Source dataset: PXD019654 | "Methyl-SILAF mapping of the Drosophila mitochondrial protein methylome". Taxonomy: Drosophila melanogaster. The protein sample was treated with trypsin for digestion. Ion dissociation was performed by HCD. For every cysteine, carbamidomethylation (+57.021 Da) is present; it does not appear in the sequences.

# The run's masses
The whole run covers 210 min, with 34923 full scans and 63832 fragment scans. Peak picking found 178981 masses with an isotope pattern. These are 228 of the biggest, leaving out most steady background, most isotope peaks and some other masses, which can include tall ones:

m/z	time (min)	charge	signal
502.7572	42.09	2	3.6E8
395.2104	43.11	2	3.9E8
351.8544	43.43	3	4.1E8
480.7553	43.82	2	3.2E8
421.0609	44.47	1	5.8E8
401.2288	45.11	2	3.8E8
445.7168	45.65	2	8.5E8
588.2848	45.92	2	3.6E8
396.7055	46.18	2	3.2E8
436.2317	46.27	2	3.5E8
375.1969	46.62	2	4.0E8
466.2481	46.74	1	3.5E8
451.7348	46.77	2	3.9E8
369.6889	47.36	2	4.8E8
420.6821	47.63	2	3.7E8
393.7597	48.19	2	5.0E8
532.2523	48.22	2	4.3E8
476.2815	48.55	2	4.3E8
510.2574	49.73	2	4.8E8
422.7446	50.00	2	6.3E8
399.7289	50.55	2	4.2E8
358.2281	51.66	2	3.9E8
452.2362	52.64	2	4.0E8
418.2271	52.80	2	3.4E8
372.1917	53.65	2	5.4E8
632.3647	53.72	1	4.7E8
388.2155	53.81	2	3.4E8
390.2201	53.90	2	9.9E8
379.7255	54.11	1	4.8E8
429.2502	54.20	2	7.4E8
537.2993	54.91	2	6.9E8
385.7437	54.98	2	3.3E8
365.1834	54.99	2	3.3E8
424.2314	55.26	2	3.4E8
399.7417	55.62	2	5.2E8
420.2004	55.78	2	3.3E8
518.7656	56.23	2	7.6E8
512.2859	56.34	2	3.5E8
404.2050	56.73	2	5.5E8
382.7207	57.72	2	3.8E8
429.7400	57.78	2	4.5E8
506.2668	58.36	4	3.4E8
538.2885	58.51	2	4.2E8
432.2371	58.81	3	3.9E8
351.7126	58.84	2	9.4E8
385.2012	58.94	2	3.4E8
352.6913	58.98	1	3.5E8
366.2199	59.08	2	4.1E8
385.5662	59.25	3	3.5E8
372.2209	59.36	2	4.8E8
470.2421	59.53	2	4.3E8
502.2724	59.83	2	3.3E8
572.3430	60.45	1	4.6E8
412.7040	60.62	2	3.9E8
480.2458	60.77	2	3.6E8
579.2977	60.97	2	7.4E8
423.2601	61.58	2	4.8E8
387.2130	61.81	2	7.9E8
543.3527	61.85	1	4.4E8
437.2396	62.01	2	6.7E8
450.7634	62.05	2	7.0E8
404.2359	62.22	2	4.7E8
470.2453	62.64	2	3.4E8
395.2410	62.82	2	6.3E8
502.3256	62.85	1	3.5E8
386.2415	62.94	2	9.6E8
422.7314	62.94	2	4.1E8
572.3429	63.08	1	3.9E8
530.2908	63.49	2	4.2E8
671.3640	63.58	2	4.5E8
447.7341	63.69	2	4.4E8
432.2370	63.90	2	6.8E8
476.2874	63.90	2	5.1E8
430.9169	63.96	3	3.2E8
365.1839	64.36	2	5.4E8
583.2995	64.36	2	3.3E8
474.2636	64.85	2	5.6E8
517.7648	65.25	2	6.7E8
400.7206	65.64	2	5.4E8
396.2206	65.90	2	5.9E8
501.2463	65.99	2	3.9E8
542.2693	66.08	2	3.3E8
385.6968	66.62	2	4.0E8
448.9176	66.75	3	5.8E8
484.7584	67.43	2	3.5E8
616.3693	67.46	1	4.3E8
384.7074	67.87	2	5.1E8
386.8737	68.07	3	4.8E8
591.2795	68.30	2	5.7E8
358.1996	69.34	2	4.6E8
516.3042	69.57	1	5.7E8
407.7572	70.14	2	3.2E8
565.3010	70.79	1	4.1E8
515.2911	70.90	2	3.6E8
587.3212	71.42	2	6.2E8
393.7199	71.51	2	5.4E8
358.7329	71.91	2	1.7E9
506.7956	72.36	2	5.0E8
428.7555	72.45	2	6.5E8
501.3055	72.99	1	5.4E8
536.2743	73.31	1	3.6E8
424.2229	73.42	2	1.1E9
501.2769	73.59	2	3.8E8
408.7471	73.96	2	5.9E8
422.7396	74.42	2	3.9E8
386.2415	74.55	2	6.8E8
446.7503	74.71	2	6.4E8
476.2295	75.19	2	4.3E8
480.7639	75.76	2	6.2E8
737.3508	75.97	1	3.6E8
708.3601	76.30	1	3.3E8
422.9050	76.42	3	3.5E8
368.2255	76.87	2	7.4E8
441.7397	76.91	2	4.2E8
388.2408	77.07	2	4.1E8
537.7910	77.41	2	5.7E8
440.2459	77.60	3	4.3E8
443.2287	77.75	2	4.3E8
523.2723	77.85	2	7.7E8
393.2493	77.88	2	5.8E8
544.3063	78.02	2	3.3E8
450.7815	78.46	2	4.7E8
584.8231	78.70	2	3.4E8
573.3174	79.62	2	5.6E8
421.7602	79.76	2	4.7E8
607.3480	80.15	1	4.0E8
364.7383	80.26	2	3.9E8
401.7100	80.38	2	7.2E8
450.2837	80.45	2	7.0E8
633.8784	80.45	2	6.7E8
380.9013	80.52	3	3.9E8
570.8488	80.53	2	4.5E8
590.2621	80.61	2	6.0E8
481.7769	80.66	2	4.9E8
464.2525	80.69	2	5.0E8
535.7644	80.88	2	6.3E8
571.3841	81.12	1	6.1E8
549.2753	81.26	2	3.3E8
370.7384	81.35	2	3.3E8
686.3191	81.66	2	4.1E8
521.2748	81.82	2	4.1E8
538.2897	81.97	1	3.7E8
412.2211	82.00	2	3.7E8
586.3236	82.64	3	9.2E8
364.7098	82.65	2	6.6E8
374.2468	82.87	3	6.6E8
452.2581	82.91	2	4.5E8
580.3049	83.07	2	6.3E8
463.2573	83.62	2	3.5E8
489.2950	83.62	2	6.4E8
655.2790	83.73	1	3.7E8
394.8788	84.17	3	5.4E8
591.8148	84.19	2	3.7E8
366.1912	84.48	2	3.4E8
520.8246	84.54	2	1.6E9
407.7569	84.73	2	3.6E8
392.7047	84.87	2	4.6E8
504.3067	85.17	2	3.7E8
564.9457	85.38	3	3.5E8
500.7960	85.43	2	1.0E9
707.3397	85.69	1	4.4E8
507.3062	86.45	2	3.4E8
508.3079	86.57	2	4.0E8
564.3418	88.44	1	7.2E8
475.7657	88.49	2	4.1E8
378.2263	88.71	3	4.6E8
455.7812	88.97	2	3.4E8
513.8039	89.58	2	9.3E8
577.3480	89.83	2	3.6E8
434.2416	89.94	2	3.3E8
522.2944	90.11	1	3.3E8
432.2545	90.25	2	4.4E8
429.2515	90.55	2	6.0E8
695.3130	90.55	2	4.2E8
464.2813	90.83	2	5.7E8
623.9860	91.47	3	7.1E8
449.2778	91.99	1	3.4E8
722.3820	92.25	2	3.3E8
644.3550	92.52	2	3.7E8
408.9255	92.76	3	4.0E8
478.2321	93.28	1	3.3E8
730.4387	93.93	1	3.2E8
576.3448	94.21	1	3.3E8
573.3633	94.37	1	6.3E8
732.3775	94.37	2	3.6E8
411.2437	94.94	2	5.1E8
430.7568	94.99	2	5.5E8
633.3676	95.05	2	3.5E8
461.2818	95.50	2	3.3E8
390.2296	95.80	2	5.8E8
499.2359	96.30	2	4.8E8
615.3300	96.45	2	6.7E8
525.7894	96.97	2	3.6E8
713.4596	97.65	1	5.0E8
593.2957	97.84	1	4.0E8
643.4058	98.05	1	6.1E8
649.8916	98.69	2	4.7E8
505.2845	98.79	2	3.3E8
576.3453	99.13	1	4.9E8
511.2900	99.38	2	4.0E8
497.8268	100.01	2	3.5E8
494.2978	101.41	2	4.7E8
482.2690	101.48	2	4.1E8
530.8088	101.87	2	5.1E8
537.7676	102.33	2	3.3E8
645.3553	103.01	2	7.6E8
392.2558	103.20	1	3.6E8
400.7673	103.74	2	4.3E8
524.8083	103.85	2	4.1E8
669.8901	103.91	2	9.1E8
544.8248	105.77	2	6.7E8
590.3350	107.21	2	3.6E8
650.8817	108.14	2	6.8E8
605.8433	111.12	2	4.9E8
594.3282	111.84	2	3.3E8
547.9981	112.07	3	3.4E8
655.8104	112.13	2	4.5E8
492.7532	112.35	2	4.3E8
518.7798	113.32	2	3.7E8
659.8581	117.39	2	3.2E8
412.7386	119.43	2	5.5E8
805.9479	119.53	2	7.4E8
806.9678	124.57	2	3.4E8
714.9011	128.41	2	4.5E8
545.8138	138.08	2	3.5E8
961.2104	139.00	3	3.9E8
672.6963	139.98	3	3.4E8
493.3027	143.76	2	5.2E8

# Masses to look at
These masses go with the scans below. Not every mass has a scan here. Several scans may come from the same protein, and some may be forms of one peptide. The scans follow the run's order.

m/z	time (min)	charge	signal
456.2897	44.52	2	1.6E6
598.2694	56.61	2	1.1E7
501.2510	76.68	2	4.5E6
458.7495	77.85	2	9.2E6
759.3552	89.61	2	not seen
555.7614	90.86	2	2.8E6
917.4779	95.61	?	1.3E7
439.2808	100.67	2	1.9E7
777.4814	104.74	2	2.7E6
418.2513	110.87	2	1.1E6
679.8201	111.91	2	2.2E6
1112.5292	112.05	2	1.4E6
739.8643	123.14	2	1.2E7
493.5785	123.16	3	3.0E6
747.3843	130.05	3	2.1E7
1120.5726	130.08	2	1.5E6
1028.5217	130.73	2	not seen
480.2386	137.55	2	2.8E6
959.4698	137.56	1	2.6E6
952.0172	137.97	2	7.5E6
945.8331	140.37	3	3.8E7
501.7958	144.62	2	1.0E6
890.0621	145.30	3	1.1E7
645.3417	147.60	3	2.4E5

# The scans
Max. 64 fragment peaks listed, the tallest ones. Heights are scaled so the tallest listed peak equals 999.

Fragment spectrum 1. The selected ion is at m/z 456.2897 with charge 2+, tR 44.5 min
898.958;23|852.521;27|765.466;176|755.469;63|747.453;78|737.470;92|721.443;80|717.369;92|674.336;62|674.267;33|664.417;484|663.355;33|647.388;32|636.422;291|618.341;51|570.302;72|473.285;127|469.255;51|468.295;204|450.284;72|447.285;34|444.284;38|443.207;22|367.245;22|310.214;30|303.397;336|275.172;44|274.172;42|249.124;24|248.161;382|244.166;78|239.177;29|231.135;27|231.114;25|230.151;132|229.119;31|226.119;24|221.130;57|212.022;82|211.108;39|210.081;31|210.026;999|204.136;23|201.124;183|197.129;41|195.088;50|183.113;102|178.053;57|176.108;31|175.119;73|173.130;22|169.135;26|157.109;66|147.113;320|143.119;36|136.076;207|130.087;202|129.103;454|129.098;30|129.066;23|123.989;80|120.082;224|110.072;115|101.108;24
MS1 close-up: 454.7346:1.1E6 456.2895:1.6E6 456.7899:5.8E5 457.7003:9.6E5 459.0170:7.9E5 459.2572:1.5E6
Sequence: RPITPVTK, probability 0.98
Fragment matches: immonium K 101.108, y1-H2O 129.103, y1-NH3 130.087, y1 147.113, y2-H2O 230.151, y2-NH3 231.135, y2 248.161, b5-H2O++ 274.172, b3 367.245, y4 444.284, parent-H2O++ 447.285, b4-H2O 450.284, b4 468.295, a6 636.422, b6-NH3 647.388, b6 664.417, a7 737.470, b7-H2O 747.453, y7 755.469, b7 765.466

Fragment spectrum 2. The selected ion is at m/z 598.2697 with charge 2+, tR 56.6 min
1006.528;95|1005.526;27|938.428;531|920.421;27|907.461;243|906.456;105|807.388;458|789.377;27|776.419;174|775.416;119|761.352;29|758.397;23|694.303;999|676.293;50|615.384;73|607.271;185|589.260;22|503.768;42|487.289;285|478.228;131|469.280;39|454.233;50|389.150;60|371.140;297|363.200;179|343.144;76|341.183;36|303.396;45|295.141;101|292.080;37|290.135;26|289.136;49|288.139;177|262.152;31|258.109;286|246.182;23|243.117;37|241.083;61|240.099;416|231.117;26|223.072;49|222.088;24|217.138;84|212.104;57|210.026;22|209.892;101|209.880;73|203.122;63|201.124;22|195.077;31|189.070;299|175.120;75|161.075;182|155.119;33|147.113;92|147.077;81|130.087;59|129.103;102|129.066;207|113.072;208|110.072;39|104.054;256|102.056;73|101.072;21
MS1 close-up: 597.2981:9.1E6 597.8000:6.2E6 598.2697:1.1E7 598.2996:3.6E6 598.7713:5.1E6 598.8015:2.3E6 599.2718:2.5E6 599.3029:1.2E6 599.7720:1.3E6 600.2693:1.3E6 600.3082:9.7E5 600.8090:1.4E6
Sequence: EQMLSEDTSR, probability 0.99
Fragment matches: immonium Q 101.072, a1 102.056, immonium M 104.054, y1 175.120, int. LS 201.124, b2-H2O 240.099, b2-NH3 241.083, b2 258.109, y2 262.152, y3 363.200, b3-H2O 371.140, b3 389.150, y4 478.228, y5 607.271, y6-H2O 676.293, y6 694.303, y7-H2O 789.377, y7 807.388, y8-H2O 920.421, y8 938.428

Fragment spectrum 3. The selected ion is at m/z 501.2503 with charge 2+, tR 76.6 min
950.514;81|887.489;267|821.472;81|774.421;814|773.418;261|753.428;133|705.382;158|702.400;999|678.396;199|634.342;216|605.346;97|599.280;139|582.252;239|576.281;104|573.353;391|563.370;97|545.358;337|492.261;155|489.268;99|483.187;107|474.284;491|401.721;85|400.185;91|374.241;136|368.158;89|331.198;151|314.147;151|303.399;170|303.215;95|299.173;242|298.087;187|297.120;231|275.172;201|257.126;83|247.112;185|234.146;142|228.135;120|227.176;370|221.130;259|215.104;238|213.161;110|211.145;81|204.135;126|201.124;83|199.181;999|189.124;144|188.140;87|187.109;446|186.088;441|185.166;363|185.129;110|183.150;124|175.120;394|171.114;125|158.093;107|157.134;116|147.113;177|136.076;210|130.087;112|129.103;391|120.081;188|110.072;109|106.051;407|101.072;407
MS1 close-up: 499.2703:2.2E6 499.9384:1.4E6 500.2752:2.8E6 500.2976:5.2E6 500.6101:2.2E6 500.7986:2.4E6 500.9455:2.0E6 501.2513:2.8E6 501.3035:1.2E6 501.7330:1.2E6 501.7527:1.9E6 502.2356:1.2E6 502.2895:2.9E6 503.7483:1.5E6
Sequence: QGVDADINGL, probability 0.25
Fragment matches: a1 101.072, a2 158.093, y2-H2O 171.114, b2 186.088, y2 189.124, b4 400.185

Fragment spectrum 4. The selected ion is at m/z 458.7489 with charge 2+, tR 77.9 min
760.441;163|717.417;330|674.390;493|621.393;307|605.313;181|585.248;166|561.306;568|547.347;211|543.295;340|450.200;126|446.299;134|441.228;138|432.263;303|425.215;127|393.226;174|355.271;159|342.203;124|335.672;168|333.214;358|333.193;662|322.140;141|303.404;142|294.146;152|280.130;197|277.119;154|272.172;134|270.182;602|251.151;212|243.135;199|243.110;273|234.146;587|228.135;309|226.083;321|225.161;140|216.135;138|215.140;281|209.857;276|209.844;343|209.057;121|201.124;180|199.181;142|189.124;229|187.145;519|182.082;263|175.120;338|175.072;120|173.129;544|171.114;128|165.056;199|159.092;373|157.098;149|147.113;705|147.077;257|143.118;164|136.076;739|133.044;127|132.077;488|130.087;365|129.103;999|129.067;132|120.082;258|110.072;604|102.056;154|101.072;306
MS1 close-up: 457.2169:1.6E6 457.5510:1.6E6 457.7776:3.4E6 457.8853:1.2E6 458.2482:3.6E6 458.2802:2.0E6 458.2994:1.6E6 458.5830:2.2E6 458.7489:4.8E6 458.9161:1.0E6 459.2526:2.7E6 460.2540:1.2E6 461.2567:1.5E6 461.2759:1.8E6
Sequence: NQIEVWK, probability 0.99
Fragment matches: immonium Q 101.072, immonium E 102.056, y1-H2O 129.103, y1-NH3 130.087, y1 147.113, immonium W 159.092, b2-NH3 226.083, b2 243.110, y2 333.193, int. IEV 342.203, y3 432.263, y4-H2O 543.295, y4 561.306, y5 674.390

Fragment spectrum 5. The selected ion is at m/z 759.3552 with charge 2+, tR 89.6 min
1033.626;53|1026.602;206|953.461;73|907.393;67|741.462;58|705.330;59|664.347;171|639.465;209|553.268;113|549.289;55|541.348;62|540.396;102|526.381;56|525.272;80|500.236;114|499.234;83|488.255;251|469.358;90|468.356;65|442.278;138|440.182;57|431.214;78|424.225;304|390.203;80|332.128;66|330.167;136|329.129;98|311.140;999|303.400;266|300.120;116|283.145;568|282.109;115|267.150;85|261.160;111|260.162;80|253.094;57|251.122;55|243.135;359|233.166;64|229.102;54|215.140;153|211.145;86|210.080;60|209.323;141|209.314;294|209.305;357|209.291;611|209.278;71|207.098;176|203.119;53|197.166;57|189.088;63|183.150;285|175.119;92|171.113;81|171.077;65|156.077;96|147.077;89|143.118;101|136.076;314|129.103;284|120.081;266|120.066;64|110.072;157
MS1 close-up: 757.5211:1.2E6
Sequence: unidentified

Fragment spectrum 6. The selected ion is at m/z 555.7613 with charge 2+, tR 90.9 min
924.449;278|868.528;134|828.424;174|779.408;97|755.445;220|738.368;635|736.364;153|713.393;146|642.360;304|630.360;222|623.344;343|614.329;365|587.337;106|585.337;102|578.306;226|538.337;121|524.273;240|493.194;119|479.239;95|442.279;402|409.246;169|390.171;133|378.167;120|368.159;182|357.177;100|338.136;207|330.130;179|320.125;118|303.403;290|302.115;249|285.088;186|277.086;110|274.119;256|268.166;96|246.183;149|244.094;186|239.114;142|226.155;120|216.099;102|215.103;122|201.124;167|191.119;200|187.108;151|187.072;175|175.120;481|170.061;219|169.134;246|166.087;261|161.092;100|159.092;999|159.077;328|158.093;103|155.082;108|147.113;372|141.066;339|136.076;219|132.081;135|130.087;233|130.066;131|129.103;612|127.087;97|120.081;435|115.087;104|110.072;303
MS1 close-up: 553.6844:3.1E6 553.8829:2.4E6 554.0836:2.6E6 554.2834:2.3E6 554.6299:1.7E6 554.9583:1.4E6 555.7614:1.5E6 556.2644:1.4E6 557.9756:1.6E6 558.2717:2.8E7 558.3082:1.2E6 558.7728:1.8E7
Sequence: ADWDVDYVK, probability 0.99
Fragment matches: y1-H2O 129.103, y1-NH3 130.087, immonium Y 136.076, y1 147.113, a2 159.077, immonium W 159.092, b2 187.072, y2 246.183, int. DVD 330.130, int. VDY 378.167, y3 409.246, int. DVDY 493.194, y4 524.273, y5 623.344, y6 738.368, y7 924.449

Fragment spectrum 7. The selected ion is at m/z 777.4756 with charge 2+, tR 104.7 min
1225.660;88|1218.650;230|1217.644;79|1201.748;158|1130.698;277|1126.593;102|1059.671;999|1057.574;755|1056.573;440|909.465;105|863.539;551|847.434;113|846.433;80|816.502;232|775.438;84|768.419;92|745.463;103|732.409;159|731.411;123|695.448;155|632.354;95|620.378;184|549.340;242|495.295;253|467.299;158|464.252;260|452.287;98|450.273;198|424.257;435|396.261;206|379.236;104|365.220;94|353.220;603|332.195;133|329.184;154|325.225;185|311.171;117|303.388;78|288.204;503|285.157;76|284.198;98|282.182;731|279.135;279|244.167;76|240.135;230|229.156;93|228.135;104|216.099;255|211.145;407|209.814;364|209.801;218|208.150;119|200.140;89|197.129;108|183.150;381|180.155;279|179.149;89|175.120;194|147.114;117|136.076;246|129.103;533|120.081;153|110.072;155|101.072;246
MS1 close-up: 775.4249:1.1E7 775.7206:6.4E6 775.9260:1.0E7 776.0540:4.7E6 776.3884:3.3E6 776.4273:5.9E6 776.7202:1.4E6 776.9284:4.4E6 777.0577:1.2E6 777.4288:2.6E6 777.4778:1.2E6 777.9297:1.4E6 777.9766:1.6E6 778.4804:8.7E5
Sequence: AAPLAAPVPAPLAVAPK, probability 0.99
Fragment matches: y1-H2O 129.103, y1 147.114, b3 240.135, y2 244.167, int. APL 282.182, int. LAV 284.198, a4 325.225, b4 353.220, int. APVP 365.220, int. PAPL 379.236, y4-H2O 396.261, b5 424.257, int. PLAAP 450.273, int. PLAVA 452.287, a6 467.299, b6 495.295, int. PLAAPV 549.340, y7 695.448, y9 863.539, y12 1130.698

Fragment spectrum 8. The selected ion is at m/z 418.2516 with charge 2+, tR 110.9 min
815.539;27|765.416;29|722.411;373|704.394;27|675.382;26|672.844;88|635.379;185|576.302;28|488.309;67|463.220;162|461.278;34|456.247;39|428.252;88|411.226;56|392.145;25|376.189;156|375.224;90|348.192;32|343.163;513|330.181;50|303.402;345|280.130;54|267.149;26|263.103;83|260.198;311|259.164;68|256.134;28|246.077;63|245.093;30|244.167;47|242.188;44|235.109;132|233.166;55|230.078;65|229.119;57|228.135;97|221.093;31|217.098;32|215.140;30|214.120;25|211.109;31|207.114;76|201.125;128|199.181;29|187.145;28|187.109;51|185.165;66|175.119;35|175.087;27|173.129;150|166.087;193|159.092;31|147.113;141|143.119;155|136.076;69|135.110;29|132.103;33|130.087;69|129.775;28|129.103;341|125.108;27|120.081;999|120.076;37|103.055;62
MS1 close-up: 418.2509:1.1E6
Sequence: ISFLDIK, probability 0.99
Fragment matches: immonium F 120.081, y1-H2O 129.103, y1-NH3 130.087, y1 147.113, a2 173.129, b2 201.125, int. SF-CO 207.114, int. SF-H2O 217.098, int. LD 229.119, int. SF 235.109, y2-H2O 242.188, y2 260.198, b3-H2O 330.181, b3 348.192, y3 375.224, int. FLD 376.189, b4 461.278, int. SFLD 463.220, y4 488.309, b5 576.302, y5 635.379, y6-H2O 704.394, y6 722.411

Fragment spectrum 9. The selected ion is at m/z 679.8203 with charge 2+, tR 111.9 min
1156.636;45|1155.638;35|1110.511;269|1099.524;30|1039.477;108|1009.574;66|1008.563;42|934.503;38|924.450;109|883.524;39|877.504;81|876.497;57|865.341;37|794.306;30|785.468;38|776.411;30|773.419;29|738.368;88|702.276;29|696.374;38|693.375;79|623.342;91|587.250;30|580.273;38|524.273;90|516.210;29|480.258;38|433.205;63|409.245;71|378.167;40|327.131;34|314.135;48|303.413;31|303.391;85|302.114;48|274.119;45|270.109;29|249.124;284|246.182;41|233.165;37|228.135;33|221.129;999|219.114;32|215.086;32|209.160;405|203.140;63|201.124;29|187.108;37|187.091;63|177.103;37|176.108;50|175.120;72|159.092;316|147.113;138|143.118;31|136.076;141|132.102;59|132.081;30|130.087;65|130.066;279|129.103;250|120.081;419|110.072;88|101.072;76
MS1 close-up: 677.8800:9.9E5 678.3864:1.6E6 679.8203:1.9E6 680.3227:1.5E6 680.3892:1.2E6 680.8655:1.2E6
Relative to scan 6, this peptide measures about 248.12 Da heavier. Shared peaks include scan 6's y1, y2, y3, y4, y5, y6 and y7.
Sequence: TFADWDVDYVK, probability 0.99
Fragment matches: immonium F 120.081, y1-H2O 129.103, y1-NH3 130.087, immonium Y 136.076, y1 147.113, immonium W 159.092, int. FA 219.114, a2 221.129, y2 246.182, b2 249.124, int. DW-CO 274.119, int. DW 302.114, int. VDY 378.167, y3 409.245, int. DWDV 516.210, y4 524.273, y5 623.342, y6 738.368, y7 924.450, y8 1039.477, y9 1110.511

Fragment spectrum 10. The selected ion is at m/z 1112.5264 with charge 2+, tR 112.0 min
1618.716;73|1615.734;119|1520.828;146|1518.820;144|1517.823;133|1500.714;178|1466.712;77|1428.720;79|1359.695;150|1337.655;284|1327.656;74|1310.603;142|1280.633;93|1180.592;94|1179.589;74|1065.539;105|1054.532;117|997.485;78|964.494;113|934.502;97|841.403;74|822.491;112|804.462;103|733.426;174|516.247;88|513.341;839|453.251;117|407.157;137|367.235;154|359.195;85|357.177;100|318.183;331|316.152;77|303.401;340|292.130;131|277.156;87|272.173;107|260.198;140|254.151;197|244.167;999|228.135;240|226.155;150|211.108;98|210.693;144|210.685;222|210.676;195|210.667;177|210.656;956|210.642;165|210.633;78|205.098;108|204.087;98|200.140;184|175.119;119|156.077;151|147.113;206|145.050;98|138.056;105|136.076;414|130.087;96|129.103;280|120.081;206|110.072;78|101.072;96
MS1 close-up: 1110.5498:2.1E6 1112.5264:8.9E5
Sequence: FGLYQDYGTNTCAGYPGVIK, probability 0.99
Fragment matches: immonium Q 101.072, immonium F 120.081, y1-H2O 129.103, y1-NH3 130.087, immonium Y 136.076, y1 147.113, b2 205.098, int. PGV 254.151, y2 260.198, int. AGY 292.130, b3 318.183, int. PGVI 367.235, int. YQD 407.157, y5 513.341, y7 733.426, y8 804.462, y9 964.494, y10 1065.539, y11 1179.589, y11 isotope 1180.592, y12 1280.633, y13 1337.655, y14 1500.714, y15 1615.734

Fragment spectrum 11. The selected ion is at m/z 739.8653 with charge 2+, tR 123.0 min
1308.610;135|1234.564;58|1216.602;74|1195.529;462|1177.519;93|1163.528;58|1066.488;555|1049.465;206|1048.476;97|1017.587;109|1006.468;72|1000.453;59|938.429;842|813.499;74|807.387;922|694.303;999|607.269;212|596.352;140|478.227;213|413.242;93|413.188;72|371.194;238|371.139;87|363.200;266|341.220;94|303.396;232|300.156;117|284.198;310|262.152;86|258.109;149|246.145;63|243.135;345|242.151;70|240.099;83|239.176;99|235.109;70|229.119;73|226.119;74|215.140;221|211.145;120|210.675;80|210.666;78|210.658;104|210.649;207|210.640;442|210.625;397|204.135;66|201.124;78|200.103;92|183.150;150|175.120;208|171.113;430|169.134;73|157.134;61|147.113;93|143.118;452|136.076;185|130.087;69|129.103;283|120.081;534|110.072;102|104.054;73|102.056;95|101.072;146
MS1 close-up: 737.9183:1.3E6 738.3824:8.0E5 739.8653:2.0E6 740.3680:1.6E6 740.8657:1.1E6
Relative to scan 2, this peptide measures about 283.19 Da heavier. The peaks in common include that scan's y1, y2, y3, y4, y5, y6, y7 and y8.
Sequence: GILEQMLSEDTSR, probability 0.99
Fragment matches: immonium Q 101.072, immonium E 102.056, immonium M 104.054, a2 143.118, b2 171.113, y1 175.120, int. LS 201.124, int. LE-CO 215.140, int. EQ-H2O 240.099, int. LE 243.135, int. EQ 258.109, y2 262.152, b3 284.198, y3 363.200, int. LEQ 371.194, b4 413.242, y4 478.227, y5 607.269, y6 694.303, y7 807.387, y8 938.429, y9-H2O 1048.476, y9-NH3 1049.465, y9 1066.488, y10-H2O 1177.519, y10 1195.529, y11 1308.610

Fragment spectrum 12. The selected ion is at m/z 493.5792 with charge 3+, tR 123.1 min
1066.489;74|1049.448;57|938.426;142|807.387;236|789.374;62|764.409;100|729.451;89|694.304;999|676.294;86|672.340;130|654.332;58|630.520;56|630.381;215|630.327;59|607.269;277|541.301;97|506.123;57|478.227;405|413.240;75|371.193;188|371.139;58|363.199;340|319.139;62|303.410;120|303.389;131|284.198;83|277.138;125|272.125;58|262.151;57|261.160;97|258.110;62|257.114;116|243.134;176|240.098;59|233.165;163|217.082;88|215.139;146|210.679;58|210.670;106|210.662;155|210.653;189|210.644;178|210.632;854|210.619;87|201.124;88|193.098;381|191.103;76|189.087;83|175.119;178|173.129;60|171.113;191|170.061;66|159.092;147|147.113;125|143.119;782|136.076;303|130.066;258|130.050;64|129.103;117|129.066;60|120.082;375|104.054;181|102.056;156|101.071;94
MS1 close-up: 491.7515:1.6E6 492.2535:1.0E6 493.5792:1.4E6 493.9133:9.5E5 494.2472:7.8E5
The same neutral mass as scan 11, in a different charge state and at about the same time. Shared peaks include that scan's y2, y3, y4, y5, y6, y7, y8 and y9.
Sequence: GILEQMLSEDTSR, probability 0.99
Fragment matches: immonium Q 101.071, immonium E 102.056, immonium M 104.054, a2 143.119, b2 171.113, int. LS-CO 173.129, y1 175.119, int. TS 189.087, int. LS 201.124, int. LE-CO 215.139, int. SE 217.082, int. EQ-H2O 240.098, int. LE 243.134, int. EQ 258.110, y2 262.151, b3 284.198, y3 363.199, int. LEQ 371.193, b4 413.240, y4 478.227, b5 541.301, y5 607.269, b6-H2O 654.332, b6 672.340, y6-H2O 676.294, y6 694.304, y7-H2O 789.374, y7 807.387, y8 938.426, y9 1066.489

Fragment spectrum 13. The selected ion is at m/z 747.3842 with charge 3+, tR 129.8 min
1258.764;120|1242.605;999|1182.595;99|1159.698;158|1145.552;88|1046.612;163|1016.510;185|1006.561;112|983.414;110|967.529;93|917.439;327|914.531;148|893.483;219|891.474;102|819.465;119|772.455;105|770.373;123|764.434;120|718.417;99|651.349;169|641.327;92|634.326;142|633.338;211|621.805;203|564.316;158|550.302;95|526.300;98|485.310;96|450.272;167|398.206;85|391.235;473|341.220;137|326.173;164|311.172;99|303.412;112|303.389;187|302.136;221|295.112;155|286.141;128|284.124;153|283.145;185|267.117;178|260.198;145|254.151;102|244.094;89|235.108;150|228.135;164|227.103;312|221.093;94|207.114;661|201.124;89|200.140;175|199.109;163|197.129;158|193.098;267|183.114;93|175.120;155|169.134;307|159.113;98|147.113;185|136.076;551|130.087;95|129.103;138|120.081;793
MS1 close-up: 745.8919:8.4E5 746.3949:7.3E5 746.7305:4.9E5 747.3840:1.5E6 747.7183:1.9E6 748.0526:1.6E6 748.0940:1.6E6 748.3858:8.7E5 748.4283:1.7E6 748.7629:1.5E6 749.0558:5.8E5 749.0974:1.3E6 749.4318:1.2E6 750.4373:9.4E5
Sequence: SFPVGPVNSIPEVFEDEHIK, probability 0.99
Fragment matches: immonium F 120.081, y1-H2O 129.103, y1-NH3 130.087, y1 147.113, a2 207.114, b2 235.108, int. PVG 254.151, y2 260.198, int. PVN 311.172, int. PEV 326.173, int. PVNS 398.206, int. PVGPV 450.272, y4 526.300, int. PVGPVN 564.316, y10++ 621.805, y5 641.327, y6 770.373, y7 917.439, y8 1016.510, y9 1145.552, y10 1242.605

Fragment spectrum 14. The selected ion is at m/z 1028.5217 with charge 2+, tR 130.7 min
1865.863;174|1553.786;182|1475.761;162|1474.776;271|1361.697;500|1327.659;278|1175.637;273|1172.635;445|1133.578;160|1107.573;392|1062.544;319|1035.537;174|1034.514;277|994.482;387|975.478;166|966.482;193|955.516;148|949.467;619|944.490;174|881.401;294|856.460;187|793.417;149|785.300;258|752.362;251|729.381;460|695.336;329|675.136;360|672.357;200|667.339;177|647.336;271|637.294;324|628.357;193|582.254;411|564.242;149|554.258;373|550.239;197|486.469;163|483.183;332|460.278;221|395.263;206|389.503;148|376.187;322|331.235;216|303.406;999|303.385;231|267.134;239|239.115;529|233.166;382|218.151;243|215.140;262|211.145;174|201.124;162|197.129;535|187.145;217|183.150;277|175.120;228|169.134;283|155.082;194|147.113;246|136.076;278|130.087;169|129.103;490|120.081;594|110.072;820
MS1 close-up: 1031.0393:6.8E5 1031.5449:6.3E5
Sequence: HTDEVLGELLGYGPDELAK, probability 0.99
Fragment matches: immonium H 110.072, y1-H2O 129.103, y1-NH3 130.087, immonium Y 136.076, y1 147.113, int. GP 155.082, y2-NH3 201.124, y2 218.151, b2 239.115, y3 331.235, y4 460.278, b4 483.183, a5 554.258, b5-H2O 564.242, b5 582.254, a6 667.339, y6 672.357, b6 695.336, y7 729.381, b7 752.362, b8 881.401, y9 949.467, b9 994.482, y10 1062.544, b10 1107.573, y11 1175.637, b12 1327.659, y13 1361.697, y14 1474.776

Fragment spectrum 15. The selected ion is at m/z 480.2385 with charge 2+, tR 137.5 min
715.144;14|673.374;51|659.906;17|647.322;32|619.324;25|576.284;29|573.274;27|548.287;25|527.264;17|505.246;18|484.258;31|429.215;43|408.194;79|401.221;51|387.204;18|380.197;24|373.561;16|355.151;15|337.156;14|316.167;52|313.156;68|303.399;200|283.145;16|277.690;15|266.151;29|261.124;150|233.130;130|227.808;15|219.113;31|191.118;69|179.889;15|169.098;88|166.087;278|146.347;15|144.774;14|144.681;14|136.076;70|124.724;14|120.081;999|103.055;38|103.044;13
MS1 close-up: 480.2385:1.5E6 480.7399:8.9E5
Sequence: FAPAPYFF, probability 0.98
Fragment matches: immonium F 120.081, immonium Y 136.076, y1 166.087, int. AP 169.098, a2 191.118, b2 219.113, int. PY-CO 233.130, int. PY 261.124, int. PAP 266.151, y2 313.156, b3 316.167, b4 387.204, int. PYF 408.194, int. PAPY 429.215, b5 484.258, y4 573.274, int. PAPYF 576.284, a6 619.324, b6 647.322

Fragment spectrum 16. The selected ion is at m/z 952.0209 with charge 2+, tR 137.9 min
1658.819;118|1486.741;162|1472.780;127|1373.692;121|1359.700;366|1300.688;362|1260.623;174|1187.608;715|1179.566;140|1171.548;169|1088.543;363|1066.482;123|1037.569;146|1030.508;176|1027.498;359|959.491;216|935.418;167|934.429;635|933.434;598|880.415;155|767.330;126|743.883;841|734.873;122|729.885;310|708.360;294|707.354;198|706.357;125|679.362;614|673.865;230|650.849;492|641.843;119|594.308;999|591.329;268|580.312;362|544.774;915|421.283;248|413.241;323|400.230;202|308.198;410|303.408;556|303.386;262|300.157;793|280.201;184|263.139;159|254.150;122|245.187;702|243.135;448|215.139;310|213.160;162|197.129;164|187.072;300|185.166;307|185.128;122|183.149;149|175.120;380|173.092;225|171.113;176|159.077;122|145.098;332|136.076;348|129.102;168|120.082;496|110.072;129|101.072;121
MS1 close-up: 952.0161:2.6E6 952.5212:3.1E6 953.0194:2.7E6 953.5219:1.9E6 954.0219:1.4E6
Sequence: TAPPILGQHTDEVLGELL, probability 0.80
Fragment matches: immonium Q 101.072, immonium H 110.072, a2 145.098, b2 173.092, y2 245.187, y4-H2O 413.241, b12 1260.623, b13 1359.700, b14 1472.780

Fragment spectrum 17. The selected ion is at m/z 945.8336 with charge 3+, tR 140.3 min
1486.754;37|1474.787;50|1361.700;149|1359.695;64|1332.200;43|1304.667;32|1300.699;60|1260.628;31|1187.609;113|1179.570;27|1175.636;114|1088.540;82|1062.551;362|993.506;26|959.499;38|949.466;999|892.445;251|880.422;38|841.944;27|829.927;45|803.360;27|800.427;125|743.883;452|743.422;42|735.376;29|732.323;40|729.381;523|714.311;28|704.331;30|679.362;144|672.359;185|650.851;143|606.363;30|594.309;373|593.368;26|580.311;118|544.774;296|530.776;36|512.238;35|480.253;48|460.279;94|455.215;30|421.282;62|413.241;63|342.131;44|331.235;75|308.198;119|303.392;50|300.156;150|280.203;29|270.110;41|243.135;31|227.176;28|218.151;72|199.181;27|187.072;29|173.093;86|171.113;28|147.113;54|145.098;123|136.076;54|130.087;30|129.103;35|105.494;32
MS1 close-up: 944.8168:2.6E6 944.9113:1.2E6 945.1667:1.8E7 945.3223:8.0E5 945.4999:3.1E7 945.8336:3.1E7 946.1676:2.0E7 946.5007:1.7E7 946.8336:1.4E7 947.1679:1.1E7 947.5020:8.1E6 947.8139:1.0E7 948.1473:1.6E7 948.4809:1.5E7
Sequence: TAPPILGQHTDEVLGELLGYGPDELAK at M+2, probability 0.99
Fragment matches: y1-H2O 129.103, y1-NH3 130.087, immonium Y 136.076, a2 145.098, y1 147.113, int. LG 171.113, b2 173.093, int. GE 187.072, int. IL-CO 199.181, y2 218.151, int. IL 227.176, int. EL 243.135, int. GPD 270.110, int. LGE 300.156, int. PPI 308.198, y3 331.235, int. PDE 342.131, int. LGEL 413.241, int. PPIL 421.282, int. PDEL 455.215, y4 460.279, b6 593.368, int. PPILGQ 606.363, y6 672.359, y7 729.381, b16++ 829.927, y8 892.445, y9 949.466, y10 1062.551, y11 1175.636, b23++ 1187.609, b12 1260.628, y12 1304.667, b13 1359.695, y13 1361.700, y14 1474.787

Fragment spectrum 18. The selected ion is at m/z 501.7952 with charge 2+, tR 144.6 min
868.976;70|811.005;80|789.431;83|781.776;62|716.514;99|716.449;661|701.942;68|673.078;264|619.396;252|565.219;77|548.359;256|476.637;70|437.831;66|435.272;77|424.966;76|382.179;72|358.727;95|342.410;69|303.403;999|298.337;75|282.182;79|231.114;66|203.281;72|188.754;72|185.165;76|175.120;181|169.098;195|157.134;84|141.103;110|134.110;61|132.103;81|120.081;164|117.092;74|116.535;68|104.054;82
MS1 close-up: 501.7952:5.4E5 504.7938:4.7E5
Sequence: (ac)-MLPAIIFR, probability 0.99
Fragment matches: immonium M 104.054, immonium F 120.081, y1 175.120, int. LPA 282.182, y6++ 358.727, y3 435.272, y4 548.359, y5 619.396, y6 716.449

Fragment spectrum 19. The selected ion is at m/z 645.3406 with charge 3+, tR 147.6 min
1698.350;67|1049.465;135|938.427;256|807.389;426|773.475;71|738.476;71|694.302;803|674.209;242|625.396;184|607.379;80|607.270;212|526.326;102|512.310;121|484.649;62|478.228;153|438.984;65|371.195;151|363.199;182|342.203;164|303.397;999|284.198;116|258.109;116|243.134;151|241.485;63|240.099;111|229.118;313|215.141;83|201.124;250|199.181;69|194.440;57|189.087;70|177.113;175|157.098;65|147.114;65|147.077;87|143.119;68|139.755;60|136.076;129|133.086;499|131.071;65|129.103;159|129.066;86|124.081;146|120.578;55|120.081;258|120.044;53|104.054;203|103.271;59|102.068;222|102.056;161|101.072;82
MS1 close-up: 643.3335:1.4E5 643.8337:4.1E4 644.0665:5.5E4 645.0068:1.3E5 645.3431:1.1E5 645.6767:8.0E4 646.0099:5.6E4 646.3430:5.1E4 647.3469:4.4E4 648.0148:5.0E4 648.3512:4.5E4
Sequence: VELLGILEQMLSEDTSR at M+1, probability 0.99
Fragment matches: immonium Q 101.072, immonium E 102.056, immonium M 104.054, int. TS 189.087, a2 201.124, int. EL-CO 215.141, b2 229.118, int. EQ-H2O 240.099, int. EL 243.134, int. EQ 258.109, int. LLG 284.198, b3 342.203, y3 363.199, int. LEQ 371.195, y4 478.228, b5 512.310, y5 607.270, b6-H2O 607.379, b6 625.396, y6 694.302, b7 738.476, y7 807.389, y8 938.427, y9-NH3 1049.465

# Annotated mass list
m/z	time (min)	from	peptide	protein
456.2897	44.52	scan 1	RPITPVTK	Alpha-galactosidase (Q7K127)
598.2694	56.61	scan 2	EQMLSEDTSR	LP04613p (Q9VDL4)
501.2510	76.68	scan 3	QGVDADINGL (only a guess)	KRT9 of Homo sapiens (or a close relative), a contaminant, if the peptide is right
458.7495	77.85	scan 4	NQIEVWK	Alpha-galactosidase (Q7K127)
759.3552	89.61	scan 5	unknown	-
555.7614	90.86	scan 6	ADWDVDYVK	Alpha-galactosidase (Q7K127)
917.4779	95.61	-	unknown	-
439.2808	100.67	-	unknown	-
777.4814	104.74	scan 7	AAPLAAPVPAPLAVAPK	RE26528p (Q8SWS3)
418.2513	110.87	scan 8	ISFLDIK	CLS
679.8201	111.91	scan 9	TFADWDVDYVK	Alpha-galactosidase (Q7K127)
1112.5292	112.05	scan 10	FGLYQDYGTNTCAGYPGVIK	Alpha-galactosidase (Q7K127)
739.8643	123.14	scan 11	GILEQMLSEDTSR	LP04613p (Q9VDL4)
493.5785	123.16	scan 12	GILEQMLSEDTSR	LP04613p (Q9VDL4)
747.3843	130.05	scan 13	SFPVGPVNSIPEVFEDEHIK	LP04613p (Q9VDL4)
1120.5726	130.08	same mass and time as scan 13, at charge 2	SFPVGPVNSIPEVFEDEHIK	LP04613p (Q9VDL4)
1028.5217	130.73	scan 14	HTDEVLGELLGYGPDELAK	LP04613p (Q9VDL4)
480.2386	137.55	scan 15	FAPAPYFF	RE26528p (Q8SWS3)
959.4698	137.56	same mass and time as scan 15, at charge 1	FAPAPYFF	RE26528p (Q8SWS3)
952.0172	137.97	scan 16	TAPPILGQHTDEVLGELL (uncertain)	LP04613p (Q9VDL4), if the peptide is right
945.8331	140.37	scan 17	TAPPILGQHTDEVLGELLGYGPDELAK at M+2	LP04613p (Q9VDL4)
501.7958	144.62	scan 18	(ac)-MLPAIIFR	CLS
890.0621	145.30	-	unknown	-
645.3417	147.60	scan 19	VELLGILEQMLSEDTSR at M+1	LP04613p (Q9VDL4)

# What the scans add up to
- Scans 1, 4, 6, 9 and 10: 5 peptides of Alpha-galactosidase (CT24026, Q7K127). These scans cover residues 124-143, 151-161 and 328-342 of its 417 residues.
- Scans 2, 11, 12, 13, 14, 17 and 19: 6 peptides of LP04613p (Dmel\CG10877, Q9VDL4). These scans cover residues 328-344, 354-373 and 407-433 of its 441 residues. Scan 16 may belong here too.
- Scans 7 and 15: 2 peptides of RE26528p (BcDNA:RE26528, Q8SWS3). These scans cover residues 157-181 of its 181 residues.
- Scans 8 and 18: 2 peptides of Probable cardiolipin synthase (CMP-forming) (CLS, Q8MZC4). These scans cover residues 1-8 and 48-54 of its 322 residues.